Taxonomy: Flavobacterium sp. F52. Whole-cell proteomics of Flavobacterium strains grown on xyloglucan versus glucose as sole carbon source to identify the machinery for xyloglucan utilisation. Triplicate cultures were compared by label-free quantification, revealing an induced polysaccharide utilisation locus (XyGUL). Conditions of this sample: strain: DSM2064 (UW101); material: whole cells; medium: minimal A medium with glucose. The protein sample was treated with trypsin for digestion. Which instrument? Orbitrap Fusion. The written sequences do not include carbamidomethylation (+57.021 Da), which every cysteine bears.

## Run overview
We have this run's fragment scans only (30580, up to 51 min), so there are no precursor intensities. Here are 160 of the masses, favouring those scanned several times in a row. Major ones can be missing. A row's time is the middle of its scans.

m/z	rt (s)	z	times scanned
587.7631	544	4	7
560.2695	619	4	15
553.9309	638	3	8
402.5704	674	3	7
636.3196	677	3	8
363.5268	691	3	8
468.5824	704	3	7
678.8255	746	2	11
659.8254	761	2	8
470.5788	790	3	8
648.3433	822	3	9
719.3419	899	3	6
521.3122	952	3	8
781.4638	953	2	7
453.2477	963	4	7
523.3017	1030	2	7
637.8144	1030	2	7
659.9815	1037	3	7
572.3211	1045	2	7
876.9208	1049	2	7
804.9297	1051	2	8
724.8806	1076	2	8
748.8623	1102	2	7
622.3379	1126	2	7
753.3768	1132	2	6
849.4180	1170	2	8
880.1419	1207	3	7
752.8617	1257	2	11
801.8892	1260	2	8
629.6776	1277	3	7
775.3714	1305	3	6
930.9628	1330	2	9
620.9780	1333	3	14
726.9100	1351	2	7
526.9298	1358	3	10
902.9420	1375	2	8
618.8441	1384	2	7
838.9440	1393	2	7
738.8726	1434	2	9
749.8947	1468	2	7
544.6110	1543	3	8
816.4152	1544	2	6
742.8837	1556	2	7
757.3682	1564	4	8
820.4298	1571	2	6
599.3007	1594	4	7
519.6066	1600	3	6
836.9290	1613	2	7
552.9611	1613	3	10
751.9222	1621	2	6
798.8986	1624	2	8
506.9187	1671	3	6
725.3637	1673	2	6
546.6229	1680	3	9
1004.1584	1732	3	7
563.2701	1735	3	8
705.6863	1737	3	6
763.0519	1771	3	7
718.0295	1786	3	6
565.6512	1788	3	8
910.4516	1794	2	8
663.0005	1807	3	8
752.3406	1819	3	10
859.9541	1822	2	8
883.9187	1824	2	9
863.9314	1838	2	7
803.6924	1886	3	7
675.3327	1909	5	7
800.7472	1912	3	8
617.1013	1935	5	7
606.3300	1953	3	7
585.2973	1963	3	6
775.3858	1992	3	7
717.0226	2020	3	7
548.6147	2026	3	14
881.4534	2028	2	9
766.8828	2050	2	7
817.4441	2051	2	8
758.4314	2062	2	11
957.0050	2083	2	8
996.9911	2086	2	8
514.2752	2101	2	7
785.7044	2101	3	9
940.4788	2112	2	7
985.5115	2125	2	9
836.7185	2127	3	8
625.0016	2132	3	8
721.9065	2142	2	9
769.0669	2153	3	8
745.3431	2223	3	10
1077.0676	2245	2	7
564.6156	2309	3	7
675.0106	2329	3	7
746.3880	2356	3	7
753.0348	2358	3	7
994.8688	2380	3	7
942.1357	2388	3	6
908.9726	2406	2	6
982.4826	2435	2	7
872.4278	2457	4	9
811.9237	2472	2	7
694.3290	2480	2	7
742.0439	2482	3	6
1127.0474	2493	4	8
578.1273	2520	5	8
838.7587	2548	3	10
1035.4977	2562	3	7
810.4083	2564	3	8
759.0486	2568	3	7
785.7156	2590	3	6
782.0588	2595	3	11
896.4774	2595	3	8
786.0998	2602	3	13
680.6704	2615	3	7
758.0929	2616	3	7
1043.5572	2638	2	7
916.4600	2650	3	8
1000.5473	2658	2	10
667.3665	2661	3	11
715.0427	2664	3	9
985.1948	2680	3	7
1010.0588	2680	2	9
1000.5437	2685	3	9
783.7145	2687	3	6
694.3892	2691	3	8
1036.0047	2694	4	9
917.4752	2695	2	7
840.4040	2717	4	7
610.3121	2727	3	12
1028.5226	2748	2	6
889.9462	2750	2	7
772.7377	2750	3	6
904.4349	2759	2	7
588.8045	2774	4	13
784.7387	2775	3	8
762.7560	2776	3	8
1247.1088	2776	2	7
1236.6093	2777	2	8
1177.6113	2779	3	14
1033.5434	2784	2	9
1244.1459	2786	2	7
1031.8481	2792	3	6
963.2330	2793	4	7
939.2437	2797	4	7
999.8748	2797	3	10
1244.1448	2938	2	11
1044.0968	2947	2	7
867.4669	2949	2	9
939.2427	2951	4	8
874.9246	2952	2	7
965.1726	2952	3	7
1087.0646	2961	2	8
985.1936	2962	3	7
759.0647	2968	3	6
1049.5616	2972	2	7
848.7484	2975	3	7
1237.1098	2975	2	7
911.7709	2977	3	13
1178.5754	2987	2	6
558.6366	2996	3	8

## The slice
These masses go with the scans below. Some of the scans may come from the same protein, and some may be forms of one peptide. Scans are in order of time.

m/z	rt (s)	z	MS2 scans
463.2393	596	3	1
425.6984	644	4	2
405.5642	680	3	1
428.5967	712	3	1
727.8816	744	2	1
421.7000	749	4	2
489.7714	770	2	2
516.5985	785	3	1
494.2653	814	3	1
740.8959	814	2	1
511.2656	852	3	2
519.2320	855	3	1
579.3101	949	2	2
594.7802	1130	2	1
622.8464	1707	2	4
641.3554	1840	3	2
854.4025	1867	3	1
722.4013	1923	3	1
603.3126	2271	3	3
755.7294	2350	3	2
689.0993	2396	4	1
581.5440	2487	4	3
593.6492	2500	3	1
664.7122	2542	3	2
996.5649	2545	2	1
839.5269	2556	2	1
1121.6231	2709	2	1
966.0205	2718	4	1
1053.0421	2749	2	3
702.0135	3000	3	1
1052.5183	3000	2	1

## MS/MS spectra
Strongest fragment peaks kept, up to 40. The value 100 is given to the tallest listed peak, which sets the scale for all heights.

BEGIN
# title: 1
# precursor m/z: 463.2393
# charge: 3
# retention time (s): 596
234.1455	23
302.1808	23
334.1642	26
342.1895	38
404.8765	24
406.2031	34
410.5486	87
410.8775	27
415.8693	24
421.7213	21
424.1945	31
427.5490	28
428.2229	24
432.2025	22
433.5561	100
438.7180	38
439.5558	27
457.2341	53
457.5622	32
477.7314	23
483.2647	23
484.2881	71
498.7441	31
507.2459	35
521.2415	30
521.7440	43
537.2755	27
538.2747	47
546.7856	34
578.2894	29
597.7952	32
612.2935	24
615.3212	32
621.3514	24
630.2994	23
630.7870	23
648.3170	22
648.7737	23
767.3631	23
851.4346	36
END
Putative peptide: ASHQIETHHLSK
Posterior probability: 0.99
Identified fragments:
234.15: y2
410.55: y10+++
424.19: b4
457.23: p-H2O+++
457.56: p-NH3+++
484.29: y4
521.24: b9++
537.28: b5
538.27: y9-NH3++
546.79: y9++
612.29: b11-H2O++
615.32: y10++
621.35: y5
648.32: b6-H2O
767.36: b7
851.43: y7

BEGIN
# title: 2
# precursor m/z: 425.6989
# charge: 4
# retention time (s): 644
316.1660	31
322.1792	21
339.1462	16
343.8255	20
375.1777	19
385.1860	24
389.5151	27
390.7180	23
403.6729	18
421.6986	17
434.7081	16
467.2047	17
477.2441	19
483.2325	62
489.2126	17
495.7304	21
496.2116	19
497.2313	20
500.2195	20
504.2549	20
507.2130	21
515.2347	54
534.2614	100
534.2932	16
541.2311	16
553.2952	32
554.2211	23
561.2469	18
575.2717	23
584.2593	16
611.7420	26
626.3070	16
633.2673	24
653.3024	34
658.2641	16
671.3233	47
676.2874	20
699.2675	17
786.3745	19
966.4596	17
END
Putative peptide: KGFNSHPM[+15.9949]NHGGSWK
Posterior probability: 0.90
Protein: UPF0173 metal-dependent hydrolase SAMN02927916_1956 (SAMN02927916_1956, A0ABY0LMW0, Flavobacterium anhuiense)
Identified fragments:
316.17: b3-NH3
343.83: b9+++
389.52: b10+++
477.24: y4
515.23: b9++
534.26: b5
653.30: b6-H2O
671.32: b6

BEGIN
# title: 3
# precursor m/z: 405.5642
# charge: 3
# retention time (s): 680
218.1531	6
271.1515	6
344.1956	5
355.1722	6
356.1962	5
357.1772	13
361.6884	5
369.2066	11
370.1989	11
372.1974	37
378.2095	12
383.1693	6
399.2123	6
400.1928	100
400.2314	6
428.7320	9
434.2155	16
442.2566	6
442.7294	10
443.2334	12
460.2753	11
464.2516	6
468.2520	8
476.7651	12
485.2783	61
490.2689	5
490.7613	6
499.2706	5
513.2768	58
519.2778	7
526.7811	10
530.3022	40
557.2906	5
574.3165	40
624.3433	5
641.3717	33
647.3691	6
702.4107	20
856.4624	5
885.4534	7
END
Putative peptide: RNELKNEIAK
Posterior probability: 0.99
Identified fragments:
218.15: y2
271.15: b2
357.18: int. NEL
369.21: b6-H2O++
372.20: a3
378.21: b6++
383.17: b3-NH3
400.19: b3
434.22: b7-NH3++
442.73: b7++
460.28: y4
464.25: y8-NH3++
485.28: a4
490.27: b8-H2O++
490.76: b8-NH3++
499.27: b8++
513.28: b4
557.29: y5-NH3
574.32: y5
624.34: b5-NH3
641.37: b5
702.41: y6

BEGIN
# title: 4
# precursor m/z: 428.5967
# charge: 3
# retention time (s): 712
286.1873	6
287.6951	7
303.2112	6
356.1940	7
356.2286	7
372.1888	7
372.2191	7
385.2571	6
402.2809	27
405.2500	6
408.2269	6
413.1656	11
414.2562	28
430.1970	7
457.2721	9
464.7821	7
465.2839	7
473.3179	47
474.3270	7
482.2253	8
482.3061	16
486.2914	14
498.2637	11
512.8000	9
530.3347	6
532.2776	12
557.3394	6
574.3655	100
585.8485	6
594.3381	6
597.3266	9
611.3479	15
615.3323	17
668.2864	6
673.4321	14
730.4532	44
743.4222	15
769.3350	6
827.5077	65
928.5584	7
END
Putative peptide: LKNTPGVTAVKR
Posterior probability: 0.99
Identified fragments:
286.19: y2-NH3
303.21: y2
356.23: b3
385.26: y3-NH3
402.28: y3
405.25: y8-H2O++
414.26: y8++
457.27: b4
464.78: y9++
465.28: y9++ isotope
473.32: y4
512.80: y10-H2O++
557.34: y5-NH3
574.37: y5
585.85: y11++
611.35: b6
673.43: y6
730.45: y7
827.51: y8
928.56: y9

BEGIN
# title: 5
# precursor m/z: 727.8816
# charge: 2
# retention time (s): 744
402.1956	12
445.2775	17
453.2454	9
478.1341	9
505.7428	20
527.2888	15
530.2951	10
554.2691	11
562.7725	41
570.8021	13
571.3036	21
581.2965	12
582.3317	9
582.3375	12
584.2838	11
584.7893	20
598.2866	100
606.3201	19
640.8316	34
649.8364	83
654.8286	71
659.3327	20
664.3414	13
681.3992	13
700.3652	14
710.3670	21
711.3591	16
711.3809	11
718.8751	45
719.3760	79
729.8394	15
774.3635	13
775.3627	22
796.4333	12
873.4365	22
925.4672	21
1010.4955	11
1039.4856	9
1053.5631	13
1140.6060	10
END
Putative peptide: GVSASKEDVHNAIK
Posterior probability: 0.99
Protein: Phosphoribosylformylglycinamidine cyclo-ligase (purM, A0AAC9CWS2, Flavobacterium anhuiense)
Identified fragments:
402.20: b5
445.28: y4
505.74: b10++
527.29: y9++
530.30: b6
562.77: b11++
570.80: y10++
582.34: y5
598.29: b12++
606.32: y11++
640.83: y12-H2O++
649.84: y12++
654.83: b13++
659.33: b7
681.40: y6
718.88: p-H2O++
719.38: p-NH3++
774.36: b8
796.43: y7
873.44: b9
925.47: y8
1010.50: b10
1053.56: y9
1140.61: y10

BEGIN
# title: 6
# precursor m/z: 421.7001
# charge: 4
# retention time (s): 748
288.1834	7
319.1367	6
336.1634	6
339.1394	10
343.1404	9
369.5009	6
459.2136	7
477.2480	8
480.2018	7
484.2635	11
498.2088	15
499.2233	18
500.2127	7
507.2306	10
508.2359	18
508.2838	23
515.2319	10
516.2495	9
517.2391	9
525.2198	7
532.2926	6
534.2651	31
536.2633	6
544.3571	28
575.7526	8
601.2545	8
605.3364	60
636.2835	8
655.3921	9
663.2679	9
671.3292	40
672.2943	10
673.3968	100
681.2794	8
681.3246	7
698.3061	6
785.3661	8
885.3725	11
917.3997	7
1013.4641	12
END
Relative to scan 2, this peptide measures about 16.00 Da lighter. The peaks in common include that scan's b5, b6 and y4. Moved by the same mass, divided by the ion's charge: scan 2's b9++ to 507.23.
Putative peptide: KGFNSHPMNHGGSWK
Posterior probability: 0.90
Protein: UPF0173 metal-dependent hydrolase SAMN02927916_1956 (SAMN02927916_1956, A0ABY0LMW0, Flavobacterium anhuiense)
Identified fragments:
319.14: int. GFN
336.16: b6++
339.14: int. NSH
343.14: int. PMN
477.25: y4
480.20: int. HPMN
507.23: b9++
516.25: b5-H2O
517.24: b5-NH3
534.27: b5
671.33: b6
785.37: y7
1013.46: b9

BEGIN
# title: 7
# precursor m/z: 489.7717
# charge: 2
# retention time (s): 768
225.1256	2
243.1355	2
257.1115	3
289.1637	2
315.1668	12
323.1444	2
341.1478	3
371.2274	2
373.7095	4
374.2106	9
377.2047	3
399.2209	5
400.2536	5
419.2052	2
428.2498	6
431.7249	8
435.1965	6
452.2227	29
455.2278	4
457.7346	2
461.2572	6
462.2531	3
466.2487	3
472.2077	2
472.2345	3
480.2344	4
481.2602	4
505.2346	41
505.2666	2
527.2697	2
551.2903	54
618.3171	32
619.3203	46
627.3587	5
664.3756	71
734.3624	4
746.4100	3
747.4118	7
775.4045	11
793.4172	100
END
Putative peptide: GKELVYNR
Posterior probability: 0.99
Identified fragments:
243.14: int. EL
289.16: y2
315.17: b3
371.23: int. KEL
400.25: a4
428.25: b4
435.20: y3-NH3
452.22: y3
461.26: y7++
481.26: p-NH3++
505.27: int. ELVY
551.29: y4
664.38: y5
775.40: y6-H2O
793.42: y6

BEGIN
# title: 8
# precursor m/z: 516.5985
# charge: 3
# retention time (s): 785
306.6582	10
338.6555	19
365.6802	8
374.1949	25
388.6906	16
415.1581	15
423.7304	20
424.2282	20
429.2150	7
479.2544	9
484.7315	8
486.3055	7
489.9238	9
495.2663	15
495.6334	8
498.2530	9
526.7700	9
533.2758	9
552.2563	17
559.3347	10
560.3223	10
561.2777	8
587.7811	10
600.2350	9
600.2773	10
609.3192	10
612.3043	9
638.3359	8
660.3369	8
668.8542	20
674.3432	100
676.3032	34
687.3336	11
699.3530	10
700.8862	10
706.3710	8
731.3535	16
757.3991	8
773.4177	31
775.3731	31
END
Putative peptide: M[+15.9949]KREDVVDNANIK
Posterior probability: 0.99
Identified fragments:
338.66: b5++
415.16: int. DNAN
429.22: b7-NH3++
495.27: p-CH4SO+++
552.26: b9++
561.28: b4
587.78: b10++
612.30: b5-CH4SO
674.34: y6
676.30: b5
773.42: y7
775.37: b6

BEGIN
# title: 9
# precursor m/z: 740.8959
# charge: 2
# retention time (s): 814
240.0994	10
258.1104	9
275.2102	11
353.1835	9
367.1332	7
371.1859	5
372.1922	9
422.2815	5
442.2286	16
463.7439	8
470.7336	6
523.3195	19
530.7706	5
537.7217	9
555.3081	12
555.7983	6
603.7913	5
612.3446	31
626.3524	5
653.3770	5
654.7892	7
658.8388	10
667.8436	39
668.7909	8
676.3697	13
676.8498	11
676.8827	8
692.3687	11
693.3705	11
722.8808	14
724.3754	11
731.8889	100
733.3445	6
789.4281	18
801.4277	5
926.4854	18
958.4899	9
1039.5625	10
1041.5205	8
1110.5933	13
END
Putative peptide: EQLALHHETFKK
Posterior probability: 0.99
Identified fragments:
240.10: b2-H2O
258.11: b2
275.21: y2
353.18: b3-H2O
371.19: b3
422.28: y3
442.23: b4
463.74: y7++
470.73: b8-H2O++
523.32: y4
555.31: b5
555.80: y9++
603.79: b10++
612.34: y10++
658.84: b11-H2O++
667.84: b11++
676.37: y11++
692.37: b6
731.89: p-H2O++
789.43: y6
926.49: y7
958.49: b8
1039.56: y8
1041.52: b9-H2O
1110.59: y9

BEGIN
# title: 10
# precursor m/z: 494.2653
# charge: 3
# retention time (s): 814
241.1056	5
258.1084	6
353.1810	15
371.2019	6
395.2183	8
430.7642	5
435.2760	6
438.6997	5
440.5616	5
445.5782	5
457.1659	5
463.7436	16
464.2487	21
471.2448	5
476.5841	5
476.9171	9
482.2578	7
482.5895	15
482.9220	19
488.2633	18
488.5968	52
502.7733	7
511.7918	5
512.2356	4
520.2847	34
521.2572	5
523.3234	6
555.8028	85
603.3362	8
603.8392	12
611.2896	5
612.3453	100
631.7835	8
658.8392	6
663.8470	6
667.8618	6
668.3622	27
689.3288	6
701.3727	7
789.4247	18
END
Same neutral mass as scan 9, in a different charge state and at about the same time. Recurring here: scan 9's b2, y4, y6, y7++, y9++ and y10++.
Putative peptide: EQLALHHETFKK
Posterior probability: 0.99
Identified fragments:
258.11: b2
353.18: b3-H2O
395.22: y6++
463.74: y7++
488.26: p-H2O+++
488.60: p-NH3+++
520.28: y8++
521.26: b9-H2O++
523.32: y4
555.80: y9++
603.34: y10-H2O++
603.84: y10-NH3++
612.35: y10++
658.84: b11-H2O++
667.86: y11-NH3++
789.42: y6

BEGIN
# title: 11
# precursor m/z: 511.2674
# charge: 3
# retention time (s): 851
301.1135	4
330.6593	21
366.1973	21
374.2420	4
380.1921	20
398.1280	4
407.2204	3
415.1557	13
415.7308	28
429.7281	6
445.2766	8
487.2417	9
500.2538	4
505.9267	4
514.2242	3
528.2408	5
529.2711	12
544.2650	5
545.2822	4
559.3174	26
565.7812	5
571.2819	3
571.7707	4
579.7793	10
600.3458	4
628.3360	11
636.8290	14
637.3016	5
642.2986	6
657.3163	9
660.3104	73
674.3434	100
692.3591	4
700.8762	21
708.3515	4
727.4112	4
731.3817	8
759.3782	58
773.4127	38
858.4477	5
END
Relative to scan 8, the neutral mass is about 15.99 Da lighter. The peaks in common include scan 8's y6 and y7. Moved by the same mass, divided by the ion's charge: scan 8's b4 to 545.28, b5 to 660.31, b5++ to 330.66, b6 to 759.38, b9++ to 544.27.
Putative peptide: MKREDVVDNANIK
Posterior probability: 0.99
Identified fragments:
301.11: int. DNA
330.66: b5++
374.24: y3
380.19: b6++
415.16: int. DNAN
429.73: b7++
445.28: y4
487.24: b8++
529.27: int. KRED
544.27: b9++
545.28: b4
559.32: y5
579.78: b10++
636.83: y11++
642.30: b5-H2O
657.32: y6-NH3
660.31: b5
674.34: y6
692.36: y12-NH3++
700.88: y12++
731.38: a6
759.38: b6
773.41: y7
858.45: b7

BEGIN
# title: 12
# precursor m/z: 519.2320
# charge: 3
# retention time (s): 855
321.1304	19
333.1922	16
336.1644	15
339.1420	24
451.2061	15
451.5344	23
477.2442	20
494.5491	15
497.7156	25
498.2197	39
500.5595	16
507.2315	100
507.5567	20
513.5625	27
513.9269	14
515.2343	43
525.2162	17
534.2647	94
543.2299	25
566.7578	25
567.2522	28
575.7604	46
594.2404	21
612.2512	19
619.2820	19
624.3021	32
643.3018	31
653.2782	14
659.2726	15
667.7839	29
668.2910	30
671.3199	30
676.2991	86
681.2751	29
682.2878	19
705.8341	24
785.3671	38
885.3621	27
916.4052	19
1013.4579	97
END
Relative to scan 6, the neutral mass is about 128.10 Da lighter. Recurring here: scan 6's y4 and y7. Moved by the same mass: scan 6's b6 to 543.23 (b5 here), b9 to 885.36 (b8 here).
Putative peptide: GFNSHPMNHGGSWK
Posterior probability: 0.99
Protein: UPF0173 metal-dependent hydrolase SAMN02927916_1956 (SAMN02927916_1956, A0ABY0LMW0, Flavobacterium anhuiense)
Identified fragments:
321.13: int. NSH-H2O
333.19: y2
336.16: y6++
339.14: int. NSH
477.24: y4
507.23: y9++
513.56: p-NH3+++
515.23: a5
525.22: b5-H2O
534.26: y5
543.23: b5
566.76: y10-H2O++
567.25: y10-NH3++
575.76: y10++
594.24: int. PMNHGG
612.25: b12++
619.28: y11++
667.78: y12-NH3++
668.29: y12-NH3++ isotope
671.32: y6
676.30: y12++
785.37: y7
885.36: b8
916.41: y8
1013.46: y9

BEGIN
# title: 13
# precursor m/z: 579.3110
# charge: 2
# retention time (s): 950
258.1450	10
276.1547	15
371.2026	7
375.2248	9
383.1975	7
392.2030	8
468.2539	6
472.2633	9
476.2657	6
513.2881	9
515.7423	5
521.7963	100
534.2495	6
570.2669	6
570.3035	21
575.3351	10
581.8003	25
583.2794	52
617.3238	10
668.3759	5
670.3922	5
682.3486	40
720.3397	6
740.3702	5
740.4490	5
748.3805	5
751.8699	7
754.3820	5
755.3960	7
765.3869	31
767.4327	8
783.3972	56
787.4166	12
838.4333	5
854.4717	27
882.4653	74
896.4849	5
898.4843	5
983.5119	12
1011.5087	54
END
Putative peptide: DVRPDVTVEK
Posterior probability: 0.99
Identified fragments:
258.15: y2-H2O
276.15: y2
371.20: b3
375.22: y3
383.20: b7-H2O++
392.20: b7++
468.25: b4
472.26: y8++
476.27: y4
513.29: y9-NH3++
521.80: y9++
570.30: p-H2O++
575.34: y5
583.28: b5
682.35: b6
765.39: b7-H2O
783.40: b7
787.42: y7
854.47: a8
882.47: b8
983.51: a9
1011.51: b9

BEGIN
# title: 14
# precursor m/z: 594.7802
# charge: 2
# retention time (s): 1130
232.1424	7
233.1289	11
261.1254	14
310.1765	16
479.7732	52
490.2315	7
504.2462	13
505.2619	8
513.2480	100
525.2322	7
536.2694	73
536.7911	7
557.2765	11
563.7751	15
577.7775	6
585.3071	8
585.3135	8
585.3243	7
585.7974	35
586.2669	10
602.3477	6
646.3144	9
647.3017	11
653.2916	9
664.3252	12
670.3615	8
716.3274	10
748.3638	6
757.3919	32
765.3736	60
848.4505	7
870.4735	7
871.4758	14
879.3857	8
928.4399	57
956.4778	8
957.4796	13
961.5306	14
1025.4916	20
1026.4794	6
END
Putative peptide: YPYTQPEYK
Posterior probability: 0.99
Identified fragments:
233.13: a2
261.13: b2
310.18: y2
490.23: int. PYTQ
504.25: y8-H2O++
513.25: y8++
525.23: b4
536.27: y4
586.27: p-NH3++
646.31: y5-H2O
647.30: y5-NH3
653.29: b5
664.33: y5
716.33: int. PYTQPE
765.37: y6
879.39: b7
928.44: y7
1025.49: y8

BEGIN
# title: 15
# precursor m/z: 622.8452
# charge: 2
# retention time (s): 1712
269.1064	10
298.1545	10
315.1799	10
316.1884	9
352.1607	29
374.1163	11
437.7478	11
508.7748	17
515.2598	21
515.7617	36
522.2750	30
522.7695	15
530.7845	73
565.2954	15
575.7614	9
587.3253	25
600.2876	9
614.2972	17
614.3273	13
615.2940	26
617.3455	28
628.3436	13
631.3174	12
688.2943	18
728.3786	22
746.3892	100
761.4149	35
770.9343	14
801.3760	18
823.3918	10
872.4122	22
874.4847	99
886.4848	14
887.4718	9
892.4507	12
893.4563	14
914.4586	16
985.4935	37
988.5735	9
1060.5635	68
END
Putative peptide: AIWKEEDLLK
Posterior probability: 0.50
Other contenders: AIWKEDELLK (0.40)
Identified fragments for the leading candidate:
315.18: int. WK
374.12: int. EED
437.75: y7++
522.28: y8-NH3++
530.78: y8++
587.33: y9++
614.33: p-NH3++
617.35: y5
628.34: b5
728.38: y6-H2O
746.39: y6
872.41: b7
874.48: y7
985.49: b8
1060.56: y8

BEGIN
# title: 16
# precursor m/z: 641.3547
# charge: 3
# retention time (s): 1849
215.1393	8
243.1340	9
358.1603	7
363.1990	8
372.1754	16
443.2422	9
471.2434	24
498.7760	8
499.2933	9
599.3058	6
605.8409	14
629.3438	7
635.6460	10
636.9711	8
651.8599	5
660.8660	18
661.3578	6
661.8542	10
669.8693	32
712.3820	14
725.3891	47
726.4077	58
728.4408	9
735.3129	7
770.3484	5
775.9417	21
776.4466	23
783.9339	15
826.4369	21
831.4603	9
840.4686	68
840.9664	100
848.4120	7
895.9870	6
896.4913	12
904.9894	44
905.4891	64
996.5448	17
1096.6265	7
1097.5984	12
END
Putative peptide: IEEVIQLTGLTPESHKK
Posterior probability: 0.99
Protein: Protein involved in gliding motility GldA (SAMN02927916_0414, A0ABY0L805, Flavobacterium anhuiense)
Identified fragments:
215.14: a2
243.13: b2
358.16: int. EEV
363.20: y6++
372.18: b3
471.24: b4
498.78: y9++
499.29: y4
605.84: y11++
660.87: y12-H2O++
661.36: y12-NH3++
661.85: y12-NH3++ isotope
669.87: y12++
712.38: b6
725.39: y6
726.41: y13++
775.94: y14++
776.45: y14++ isotope
826.44: y7
831.46: y15-H2O++
840.47: y15++
840.97: y15++ isotope
895.99: y16-H2O++
896.49: y16-H2O++ isotope
904.99: y16++
905.49: y16++ isotope
996.54: y9
1096.63: b10
1097.60: y10

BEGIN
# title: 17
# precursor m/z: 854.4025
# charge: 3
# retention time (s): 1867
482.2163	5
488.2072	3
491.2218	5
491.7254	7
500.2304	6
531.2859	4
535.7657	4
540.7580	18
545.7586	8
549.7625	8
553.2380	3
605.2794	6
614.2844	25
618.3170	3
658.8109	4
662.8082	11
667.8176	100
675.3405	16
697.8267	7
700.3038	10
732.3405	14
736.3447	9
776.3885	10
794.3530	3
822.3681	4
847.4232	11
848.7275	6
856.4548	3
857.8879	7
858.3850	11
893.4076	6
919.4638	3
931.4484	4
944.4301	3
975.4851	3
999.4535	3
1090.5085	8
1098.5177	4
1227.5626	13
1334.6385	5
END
Putative peptide: unknown

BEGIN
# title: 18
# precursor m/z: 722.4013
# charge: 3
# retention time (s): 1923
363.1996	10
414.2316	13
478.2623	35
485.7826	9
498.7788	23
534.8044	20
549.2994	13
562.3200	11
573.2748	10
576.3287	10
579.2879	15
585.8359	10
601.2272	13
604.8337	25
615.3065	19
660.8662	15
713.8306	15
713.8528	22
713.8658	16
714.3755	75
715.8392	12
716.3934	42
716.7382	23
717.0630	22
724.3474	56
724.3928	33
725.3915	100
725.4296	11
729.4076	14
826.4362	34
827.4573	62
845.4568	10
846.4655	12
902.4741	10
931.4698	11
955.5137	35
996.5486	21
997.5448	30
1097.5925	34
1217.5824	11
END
Compared with scan 16, the neutral mass is about 243.14 Da heavier. Recurring here: scan 16's y6, y6++, y7, y9, y9++ and y10. Moved by the same mass: scan 16's b3 to 615.31 (b5 here), b4 to 714.38 (b6 here), b6 to 955.51 (b8 here).
Putative peptide: SRIEEVIQLTGLTPESHKK
Posterior probability: 0.90
Protein: Protein involved in gliding motility GldA (SAMN02927916_0414, A0ABY0L805, Flavobacterium anhuiense)
Identified fragments:
363.20: y6++
414.23: b7++
478.26: b8++
498.78: y9++
534.80: b9++
549.30: y10++
576.33: b10-H2O++
579.29: int. PESHK
604.83: b11-H2O++
615.31: b5
660.87: y12-H2O++
714.38: b6
716.39: p-H2O+++
725.39: y6
826.44: y7
827.46: b7
955.51: b8
996.55: y9
1097.59: y10

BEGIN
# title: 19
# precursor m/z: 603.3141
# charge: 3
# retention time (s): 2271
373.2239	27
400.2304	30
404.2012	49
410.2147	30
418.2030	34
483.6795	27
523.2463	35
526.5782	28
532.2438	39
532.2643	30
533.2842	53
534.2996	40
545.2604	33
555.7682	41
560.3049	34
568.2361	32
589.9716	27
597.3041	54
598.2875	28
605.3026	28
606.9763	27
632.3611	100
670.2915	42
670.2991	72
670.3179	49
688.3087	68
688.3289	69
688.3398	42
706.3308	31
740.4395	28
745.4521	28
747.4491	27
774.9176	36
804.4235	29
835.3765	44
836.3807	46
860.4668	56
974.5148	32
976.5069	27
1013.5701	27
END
Putative peptide: EMGRDVFLDLVEKEK
Posterior probability: 0.90
Identified fragments:
373.22: y6++
523.25: b9-H2O++
532.24: b9++
533.28: y4
597.30: p-H2O+++
632.36: y5
670.30: b6-H2O
688.31: b6
745.45: y6
835.38: b7
836.38: b7 isotope
860.47: y7

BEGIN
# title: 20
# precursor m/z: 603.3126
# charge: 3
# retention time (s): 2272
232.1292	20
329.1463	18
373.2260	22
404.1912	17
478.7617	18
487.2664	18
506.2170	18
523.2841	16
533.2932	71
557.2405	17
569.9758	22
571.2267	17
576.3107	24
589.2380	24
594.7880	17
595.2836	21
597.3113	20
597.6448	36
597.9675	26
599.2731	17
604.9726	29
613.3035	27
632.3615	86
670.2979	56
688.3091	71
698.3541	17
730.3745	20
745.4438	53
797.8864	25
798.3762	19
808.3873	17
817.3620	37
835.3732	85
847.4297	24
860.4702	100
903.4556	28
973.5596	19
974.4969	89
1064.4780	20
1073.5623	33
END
Same precursor as scan 19 and at about the same time. Shared peaks include that scan's b6, b7, y4, y5, y6, y6++ and y7.
Putative peptide: EMGRDVFLDLVEKEK
Posterior probability: 0.99
Identified fragments:
373.23: y6++
478.76: y8-NH3++
533.29: y4
571.23: b5-H2O
589.24: b5
597.31: p-H2O+++
597.64: p-NH3+++
632.36: y5
670.30: b6-H2O
688.31: b6
745.44: y6
817.36: b7-H2O
835.37: b7
860.47: y7
973.56: y8

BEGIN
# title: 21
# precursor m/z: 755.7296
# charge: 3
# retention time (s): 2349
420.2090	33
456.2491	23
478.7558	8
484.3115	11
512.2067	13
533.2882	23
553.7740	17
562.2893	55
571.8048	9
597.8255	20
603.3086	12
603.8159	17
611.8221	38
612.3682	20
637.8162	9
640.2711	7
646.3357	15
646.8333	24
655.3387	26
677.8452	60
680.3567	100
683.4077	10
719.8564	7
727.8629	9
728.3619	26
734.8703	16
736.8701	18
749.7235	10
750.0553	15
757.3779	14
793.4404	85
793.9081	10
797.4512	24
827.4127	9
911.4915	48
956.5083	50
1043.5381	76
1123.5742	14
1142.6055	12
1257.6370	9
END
Putative peptide: LKELQANNPDVSYLFLSADK
Posterior probability: 0.70
Other contenders: LKELQANNPDVSYLFISADK (0.30)
Protein: Alkyl hydroperoxide reductase/ Thiol specific antioxidant/ Mal allergen (NU08_4459, A0A444VSB7, Flavobacterium anhuiense)
Identified fragments for the leading candidate:
420.21: y4
456.25: b8++
478.76: y8++
484.31: b4
533.29: y5
553.77: b10-NH3++
562.29: b10++
571.80: y10++
603.31: b11-NH3++
603.82: b11-NH3++ isotope
611.82: b11++
612.37: b5
646.34: b12-H2O++
646.83: b12-NH3++
655.34: b12++
677.85: y12++
680.36: y6
683.41: b6
727.86: b13-H2O++
728.36: b13-NH3++
734.87: y13++
736.87: b13++
749.72: p-H2O+++
750.06: p-NH3+++
793.44: y7
797.45: b7
827.41: y15++
911.49: b8
956.51: y8
1043.54: y9
1123.57: b10
1142.61: y10
1257.64: y11

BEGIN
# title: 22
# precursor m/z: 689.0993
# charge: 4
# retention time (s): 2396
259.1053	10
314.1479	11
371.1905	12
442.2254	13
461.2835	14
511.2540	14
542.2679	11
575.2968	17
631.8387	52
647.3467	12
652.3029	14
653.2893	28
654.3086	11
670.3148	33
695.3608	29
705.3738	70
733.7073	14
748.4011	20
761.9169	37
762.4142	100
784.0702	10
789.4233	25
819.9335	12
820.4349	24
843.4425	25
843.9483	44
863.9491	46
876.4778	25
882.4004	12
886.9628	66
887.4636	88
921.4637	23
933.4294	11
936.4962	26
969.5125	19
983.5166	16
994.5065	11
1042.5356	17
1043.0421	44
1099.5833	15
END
Putative peptide: ELQANNPDVSYLFLSADKTADKWK
Posterior probability: 0.70
Other contenders: ELQANNPDVSYLFISADKTADKWK (0.30)
Protein: Alkyl hydroperoxide reductase/ Thiol specific antioxidant/ Mal allergen (NU08_4459, A0A444VSB7, Flavobacterium anhuiense)
Identified fragments for the leading candidate:
371.19: b3
442.23: b4
461.28: y3
511.25: int. SYLF
575.30: y10++
631.84: y11++
647.35: y5
652.30: b6-H2O
653.29: b6-NH3
670.31: b6
695.36: y18+++
705.37: y12++
748.40: y6
761.92: y13++
843.44: y14++
843.95: y14++ isotope
876.48: y7
882.40: b8
886.96: y15++
887.46: y15++ isotope
936.50: y16++
1042.54: y18++

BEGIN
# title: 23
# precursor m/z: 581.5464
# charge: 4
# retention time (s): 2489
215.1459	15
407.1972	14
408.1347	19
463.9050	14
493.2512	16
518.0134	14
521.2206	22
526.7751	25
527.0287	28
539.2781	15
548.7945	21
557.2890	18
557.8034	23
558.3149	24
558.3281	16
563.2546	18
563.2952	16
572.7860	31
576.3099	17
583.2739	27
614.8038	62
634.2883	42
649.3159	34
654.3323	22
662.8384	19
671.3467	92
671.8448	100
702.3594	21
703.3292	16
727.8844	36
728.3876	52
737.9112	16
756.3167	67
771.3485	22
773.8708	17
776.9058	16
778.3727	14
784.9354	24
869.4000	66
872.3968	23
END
Putative peptide: GYKDYELIIDKLTHASWDR
Posterior probability: 0.99
Identified fragments:
408.13: int. DYE
521.22: int. DYEL
539.28: b9-H2O++
557.29: y9++
563.25: y4
614.80: y10++
634.29: y5
662.84: y11-NH3++
671.35: y11++
671.84: y11++ isotope
727.88: y12++
728.39: y12++ isotope
756.32: b6
771.35: y6
776.91: b13++
869.40: b7
872.40: y7

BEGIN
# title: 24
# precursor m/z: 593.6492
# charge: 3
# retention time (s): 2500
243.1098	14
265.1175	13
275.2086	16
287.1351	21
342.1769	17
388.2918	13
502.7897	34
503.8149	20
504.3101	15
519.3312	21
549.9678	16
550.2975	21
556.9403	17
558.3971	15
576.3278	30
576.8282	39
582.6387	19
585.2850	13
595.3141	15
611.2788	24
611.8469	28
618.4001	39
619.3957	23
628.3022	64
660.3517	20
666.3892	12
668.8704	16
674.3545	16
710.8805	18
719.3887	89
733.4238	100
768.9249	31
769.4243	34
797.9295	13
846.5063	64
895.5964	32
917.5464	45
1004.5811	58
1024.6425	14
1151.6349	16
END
Putative peptide: NQVTNAFSAIDVMLKK
Posterior probability: 0.99
Identified fragments:
243.11: b2
275.21: y2
287.14: int. TNA
342.18: b3
388.29: y3
502.79: y9++
519.33: y4
576.33: y10++
576.83: y10++ isotope
611.28: b6-NH3
611.85: y11++
618.40: y5
628.30: b6
660.35: y12-NH3++
668.87: y12++
710.88: y13-NH3++
719.39: y13++
733.42: y6
768.92: y14++
769.42: y14++ isotope
846.51: y7
917.55: y8
1004.58: y9
1151.63: y10

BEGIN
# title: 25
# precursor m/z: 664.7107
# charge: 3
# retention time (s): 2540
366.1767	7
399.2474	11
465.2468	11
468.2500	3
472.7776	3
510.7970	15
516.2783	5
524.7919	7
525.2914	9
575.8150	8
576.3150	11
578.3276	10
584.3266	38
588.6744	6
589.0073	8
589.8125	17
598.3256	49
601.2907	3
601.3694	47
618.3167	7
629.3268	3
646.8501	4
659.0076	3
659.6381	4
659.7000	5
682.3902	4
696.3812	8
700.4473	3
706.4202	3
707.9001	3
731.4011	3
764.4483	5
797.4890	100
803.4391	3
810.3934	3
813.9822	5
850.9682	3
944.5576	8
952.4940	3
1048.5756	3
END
Putative peptide: DLHVIKDNLFPVPPLFK
Posterior probability: 0.99
Protein: Phosphoribosylformylglycinamidine cyclo-ligase (purM, A0AAC9CWS2, Flavobacterium anhuiense)
Identified fragments:
366.18: b3
399.25: y7++
465.25: b4
468.25: b8++
472.78: y8++
516.28: b9-NH3++
524.79: b9++
525.29: b9++ isotope
578.33: b5
588.67: y15+++
589.01: y15+++ isotope
589.81: b10-NH3++
598.33: b10++
601.37: y5
646.85: b11++
696.38: b12++
706.42: b6
707.90: y12++
764.45: y13++
797.49: y7
803.44: b7-H2O
813.98: y14++
944.56: y8
1048.58: b9

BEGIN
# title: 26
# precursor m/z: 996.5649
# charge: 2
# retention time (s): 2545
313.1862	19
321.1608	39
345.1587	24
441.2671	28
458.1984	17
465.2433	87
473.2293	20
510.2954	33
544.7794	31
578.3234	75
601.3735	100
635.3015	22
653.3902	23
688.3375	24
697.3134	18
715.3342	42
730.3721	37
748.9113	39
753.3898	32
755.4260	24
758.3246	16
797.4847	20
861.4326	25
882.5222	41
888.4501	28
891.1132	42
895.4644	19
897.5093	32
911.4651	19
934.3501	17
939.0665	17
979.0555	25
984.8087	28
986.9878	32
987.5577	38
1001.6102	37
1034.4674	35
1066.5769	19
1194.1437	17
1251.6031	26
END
The same neutral mass as scan 25, at another charge and at about the same time. Shared peaks include that scan's b4, b5, y5 and y7.
Putative peptide: DLHVIKDNLFPVPPLFK
Posterior probability: 0.90
Protein: Phosphoribosylformylglycinamidine cyclo-ligase (purM, A0AAC9CWS2, Flavobacterium anhuiense)
Identified fragments:
465.24: b4
578.32: b5
601.37: y5
797.48: y7
882.52: y15++
939.07: y16++
987.56: p-H2O++

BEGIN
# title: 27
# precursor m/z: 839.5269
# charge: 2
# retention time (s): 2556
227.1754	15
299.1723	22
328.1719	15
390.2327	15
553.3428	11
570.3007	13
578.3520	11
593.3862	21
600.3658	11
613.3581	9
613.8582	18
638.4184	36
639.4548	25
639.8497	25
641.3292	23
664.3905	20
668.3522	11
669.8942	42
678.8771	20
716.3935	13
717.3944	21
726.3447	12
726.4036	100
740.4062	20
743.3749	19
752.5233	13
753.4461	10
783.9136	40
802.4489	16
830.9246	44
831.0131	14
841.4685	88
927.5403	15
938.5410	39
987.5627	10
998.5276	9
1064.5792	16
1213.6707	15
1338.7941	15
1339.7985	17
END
Putative peptide: LIILGQLPVDLDKLK
Posterior probability: 0.90
Identified fragments:
227.18: b2
613.36: y11++
638.42: b6
669.89: y12++
831.01: p-NH3++
927.54: y8
1338.79: y12
1339.80: y12 isotope

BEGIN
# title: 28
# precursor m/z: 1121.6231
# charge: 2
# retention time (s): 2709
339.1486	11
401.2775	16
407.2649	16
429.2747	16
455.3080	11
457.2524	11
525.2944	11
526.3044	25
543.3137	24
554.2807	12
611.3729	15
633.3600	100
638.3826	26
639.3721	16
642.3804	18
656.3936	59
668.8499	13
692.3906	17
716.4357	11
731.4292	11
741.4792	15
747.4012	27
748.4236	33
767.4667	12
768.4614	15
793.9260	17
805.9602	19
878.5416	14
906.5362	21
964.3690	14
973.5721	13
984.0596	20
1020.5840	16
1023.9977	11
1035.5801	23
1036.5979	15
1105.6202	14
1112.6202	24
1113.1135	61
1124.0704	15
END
Putative peptide: TTLINILHEAYLLNPEFIK
Posterior probability: 0.99
Identified fragments:
401.28: a4
407.26: y3
429.27: b4
525.29: b5-H2O
543.31: b5
633.36: y5
638.38: b6-H2O
639.37: b6-NH3
656.39: b6
668.85: y11++
747.40: y6
748.42: b13++
793.93: y13++
878.54: a8
906.54: b8
973.57: y8
1020.58: y17++
1035.58: b9
1112.62: p-H2O++
1113.11: p-NH3++

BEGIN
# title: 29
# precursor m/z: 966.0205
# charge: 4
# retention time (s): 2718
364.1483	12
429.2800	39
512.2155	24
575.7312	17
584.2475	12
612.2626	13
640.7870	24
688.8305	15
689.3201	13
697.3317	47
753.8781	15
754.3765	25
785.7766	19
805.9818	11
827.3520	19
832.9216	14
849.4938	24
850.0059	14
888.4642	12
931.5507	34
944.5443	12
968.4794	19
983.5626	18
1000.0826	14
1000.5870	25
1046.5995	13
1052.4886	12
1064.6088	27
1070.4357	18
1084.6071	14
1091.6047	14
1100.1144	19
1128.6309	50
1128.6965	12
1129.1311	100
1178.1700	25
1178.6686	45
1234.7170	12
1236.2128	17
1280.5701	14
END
Putative peptide: SFEFTNTGDAPLLIVGAESTLSSIVVTKPAAAIMPGKK
Posterior probability: 0.90
Identified fragments:
364.15: b3
429.28: y4
612.26: b5
785.78: y24+++
805.98: y16++
827.35: b7
849.49: y17++
983.56: y10
1000.08: y20++
1000.59: y20++ isotope
1064.61: y21++
1070.44: b10
1091.60: y22-NH3++
1100.11: y22++
1128.63: y23++
1129.13: y23++ isotope
1178.17: y24++
1178.67: y24++ isotope
1234.72: y25++
1280.57: b12

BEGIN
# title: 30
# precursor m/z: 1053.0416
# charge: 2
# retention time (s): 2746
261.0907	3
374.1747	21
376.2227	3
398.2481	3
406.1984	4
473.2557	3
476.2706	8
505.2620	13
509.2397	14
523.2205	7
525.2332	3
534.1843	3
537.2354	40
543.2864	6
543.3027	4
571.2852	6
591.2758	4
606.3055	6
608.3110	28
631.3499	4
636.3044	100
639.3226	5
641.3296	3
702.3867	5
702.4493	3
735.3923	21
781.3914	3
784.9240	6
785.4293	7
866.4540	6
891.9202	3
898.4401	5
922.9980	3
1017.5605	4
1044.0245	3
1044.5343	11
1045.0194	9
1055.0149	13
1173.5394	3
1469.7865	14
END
Putative peptide: MELYVPENIAQDIIEISK
Posterior probability: 0.90
Protein: Phosphoribosylformylglycinamidine cyclo-ligase (purM, A0AAC9CWS2, Flavobacterium anhuiense)
Identified fragments:
261.09: b2
374.17: b3
376.22: int. LYV
406.20: int. ELY
476.27: y4
505.26: int. ELYV
509.24: a4
537.24: b4
608.31: a5
636.30: b5
702.45: y6
735.39: y13++
784.92: y14++
785.43: y14++ isotope
866.45: y15++
923.00: y16++
1044.02: p-H2O++
1044.53: p-NH3++
1469.79: y13

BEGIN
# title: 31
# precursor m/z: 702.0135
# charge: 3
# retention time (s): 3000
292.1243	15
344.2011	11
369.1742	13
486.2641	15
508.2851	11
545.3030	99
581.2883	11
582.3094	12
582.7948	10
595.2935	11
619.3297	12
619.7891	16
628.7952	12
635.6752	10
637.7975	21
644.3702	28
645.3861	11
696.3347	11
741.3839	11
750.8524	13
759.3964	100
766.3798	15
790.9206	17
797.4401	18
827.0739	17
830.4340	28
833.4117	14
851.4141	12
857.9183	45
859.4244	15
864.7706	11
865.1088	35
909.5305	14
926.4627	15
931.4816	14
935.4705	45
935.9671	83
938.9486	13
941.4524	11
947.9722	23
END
Putative peptide: SFGVTIHSTGGETADVGDVVR
Posterior probability: 0.90
Protein: Phosphoribosylformylglycinamidine cyclo-ligase (purM, A0AAC9CWS2, Flavobacterium anhuiense)
Identified fragments:
545.30: y5
628.80: b13-H2O++
637.80: b13++
644.37: y6
696.33: p-NH3+++
741.38: y7-H2O
759.40: y7
830.43: y8
926.46: y19-H2O++
931.48: y9
935.47: y19++
935.97: y19++ isotope

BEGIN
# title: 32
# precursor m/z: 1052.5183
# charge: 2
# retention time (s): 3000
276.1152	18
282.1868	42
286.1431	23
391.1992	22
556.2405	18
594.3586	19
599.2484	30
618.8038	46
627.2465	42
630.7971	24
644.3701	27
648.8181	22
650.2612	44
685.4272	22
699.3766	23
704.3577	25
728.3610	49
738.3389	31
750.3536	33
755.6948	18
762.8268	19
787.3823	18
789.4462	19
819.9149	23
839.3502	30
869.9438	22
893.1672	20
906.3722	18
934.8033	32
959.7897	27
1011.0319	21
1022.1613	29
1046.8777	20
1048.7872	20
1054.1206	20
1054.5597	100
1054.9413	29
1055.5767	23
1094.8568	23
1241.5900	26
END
Putative peptide: SFGVTIHSTGGETADVGDVVR
Posterior probability: 0.60
Protein: Phosphoribosylformylglycinamidine cyclo-ligase (purM, A0AAC9CWS2, Flavobacterium anhuiense), if the peptide is right
Identified fragments:
391.20: b4
644.37: y6
750.35: y15++

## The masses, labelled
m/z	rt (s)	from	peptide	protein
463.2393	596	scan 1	ASHQIETHHLSK	-
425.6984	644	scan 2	KGFNSHPM[+15.9949]NHGGSWK	UPF0173 metal-dependent hydrolase SAMN02927916_1956 (A0ABY0LMW0)
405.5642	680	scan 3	RNELKNEIAK	-
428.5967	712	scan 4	LKNTPGVTAVKR	-
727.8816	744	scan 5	GVSASKEDVHNAIK	purM
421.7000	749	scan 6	KGFNSHPMNHGGSWK	UPF0173 metal-dependent hydrolase SAMN02927916_1956 (A0ABY0LMW0)
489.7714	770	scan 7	GKELVYNR	-
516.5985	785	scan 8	M[+15.9949]KREDVVDNANIK	-
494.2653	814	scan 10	EQLALHHETFKK	-
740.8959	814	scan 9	EQLALHHETFKK	-
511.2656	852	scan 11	MKREDVVDNANIK	-
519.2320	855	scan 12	GFNSHPMNHGGSWK	UPF0173 metal-dependent hydrolase SAMN02927916_1956 (A0ABY0LMW0)
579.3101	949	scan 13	DVRPDVTVEK	-
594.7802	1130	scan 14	YPYTQPEYK	-
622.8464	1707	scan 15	AIWKEEDLLK (only a guess)	-
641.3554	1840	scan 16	IEEVIQLTGLTPESHKK	Protein involved in gliding motility GldA (A0ABY0L805)
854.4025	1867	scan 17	unknown	-
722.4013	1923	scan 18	SRIEEVIQLTGLTPESHKK	Protein involved in gliding motility GldA (A0ABY0L805)
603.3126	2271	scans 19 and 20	EMGRDVFLDLVEKEK	-
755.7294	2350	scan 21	LKELQANNPDVSYLFLSADK (I or L uncertain)	Alkyl hydroperoxide reductase/ Thiol specific antioxidant/ Mal allergen (A0A444VSB7)
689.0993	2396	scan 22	ELQANNPDVSYLFLSADKTADKWK (I or L uncertain)	Alkyl hydroperoxide reductase/ Thiol specific antioxidant/ Mal allergen (A0A444VSB7)
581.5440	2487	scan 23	GYKDYELIIDKLTHASWDR	-
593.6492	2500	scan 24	NQVTNAFSAIDVMLKK	-
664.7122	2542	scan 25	DLHVIKDNLFPVPPLFK	purM
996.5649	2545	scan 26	DLHVIKDNLFPVPPLFK	purM
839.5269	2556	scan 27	LIILGQLPVDLDKLK	-
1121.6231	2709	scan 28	TTLINILHEAYLLNPEFIK	-
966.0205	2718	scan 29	SFEFTNTGDAPLLIVGAESTLSSIVVTKPAAAIMPGKK	-
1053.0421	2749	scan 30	MELYVPENIAQDIIEISK	purM
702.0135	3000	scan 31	SFGVTIHSTGGETADVGDVVR	purM
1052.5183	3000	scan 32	SFGVTIHSTGGETADVGDVVR (uncertain)	purM, if the peptide is right

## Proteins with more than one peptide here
- Scans 2, 6 and 12: 2 peptides of UPF0173 metal-dependent hydrolase SAMN02927916_1956 (SAMN02927916_1956, A0ABY0LMW0, Flavobacterium anhuiense). These scans cover residues 82-96 of its 225 residues.
- Scans 5, 25, 26, 30 and 31: 4 peptides of Phosphoribosylformylglycinamidine cyclo-ligase (purM, A0AAC9CWS2, Flavobacterium anhuiense). These scans cover residues 13-26, 138-158, 305-321 and 344-361 of its 392 residues. Scan 32 may belong here too.
- Scans 16 and 18: 2 peptides of Protein involved in gliding motility GldA (SAMN02927916_0414, A0ABY0L805, Flavobacterium anhuiense). These scans cover residues 108-126 of its 298 residues.
- Scans 21 and 22: 2 peptides of Alkyl hydroperoxide reductase/ Thiol specific antioxidant/ Mal allergen (NU08_4459, A0A444VSB7, Flavobacterium anhuiense). These scans cover residues 74-99 of its 165 residues.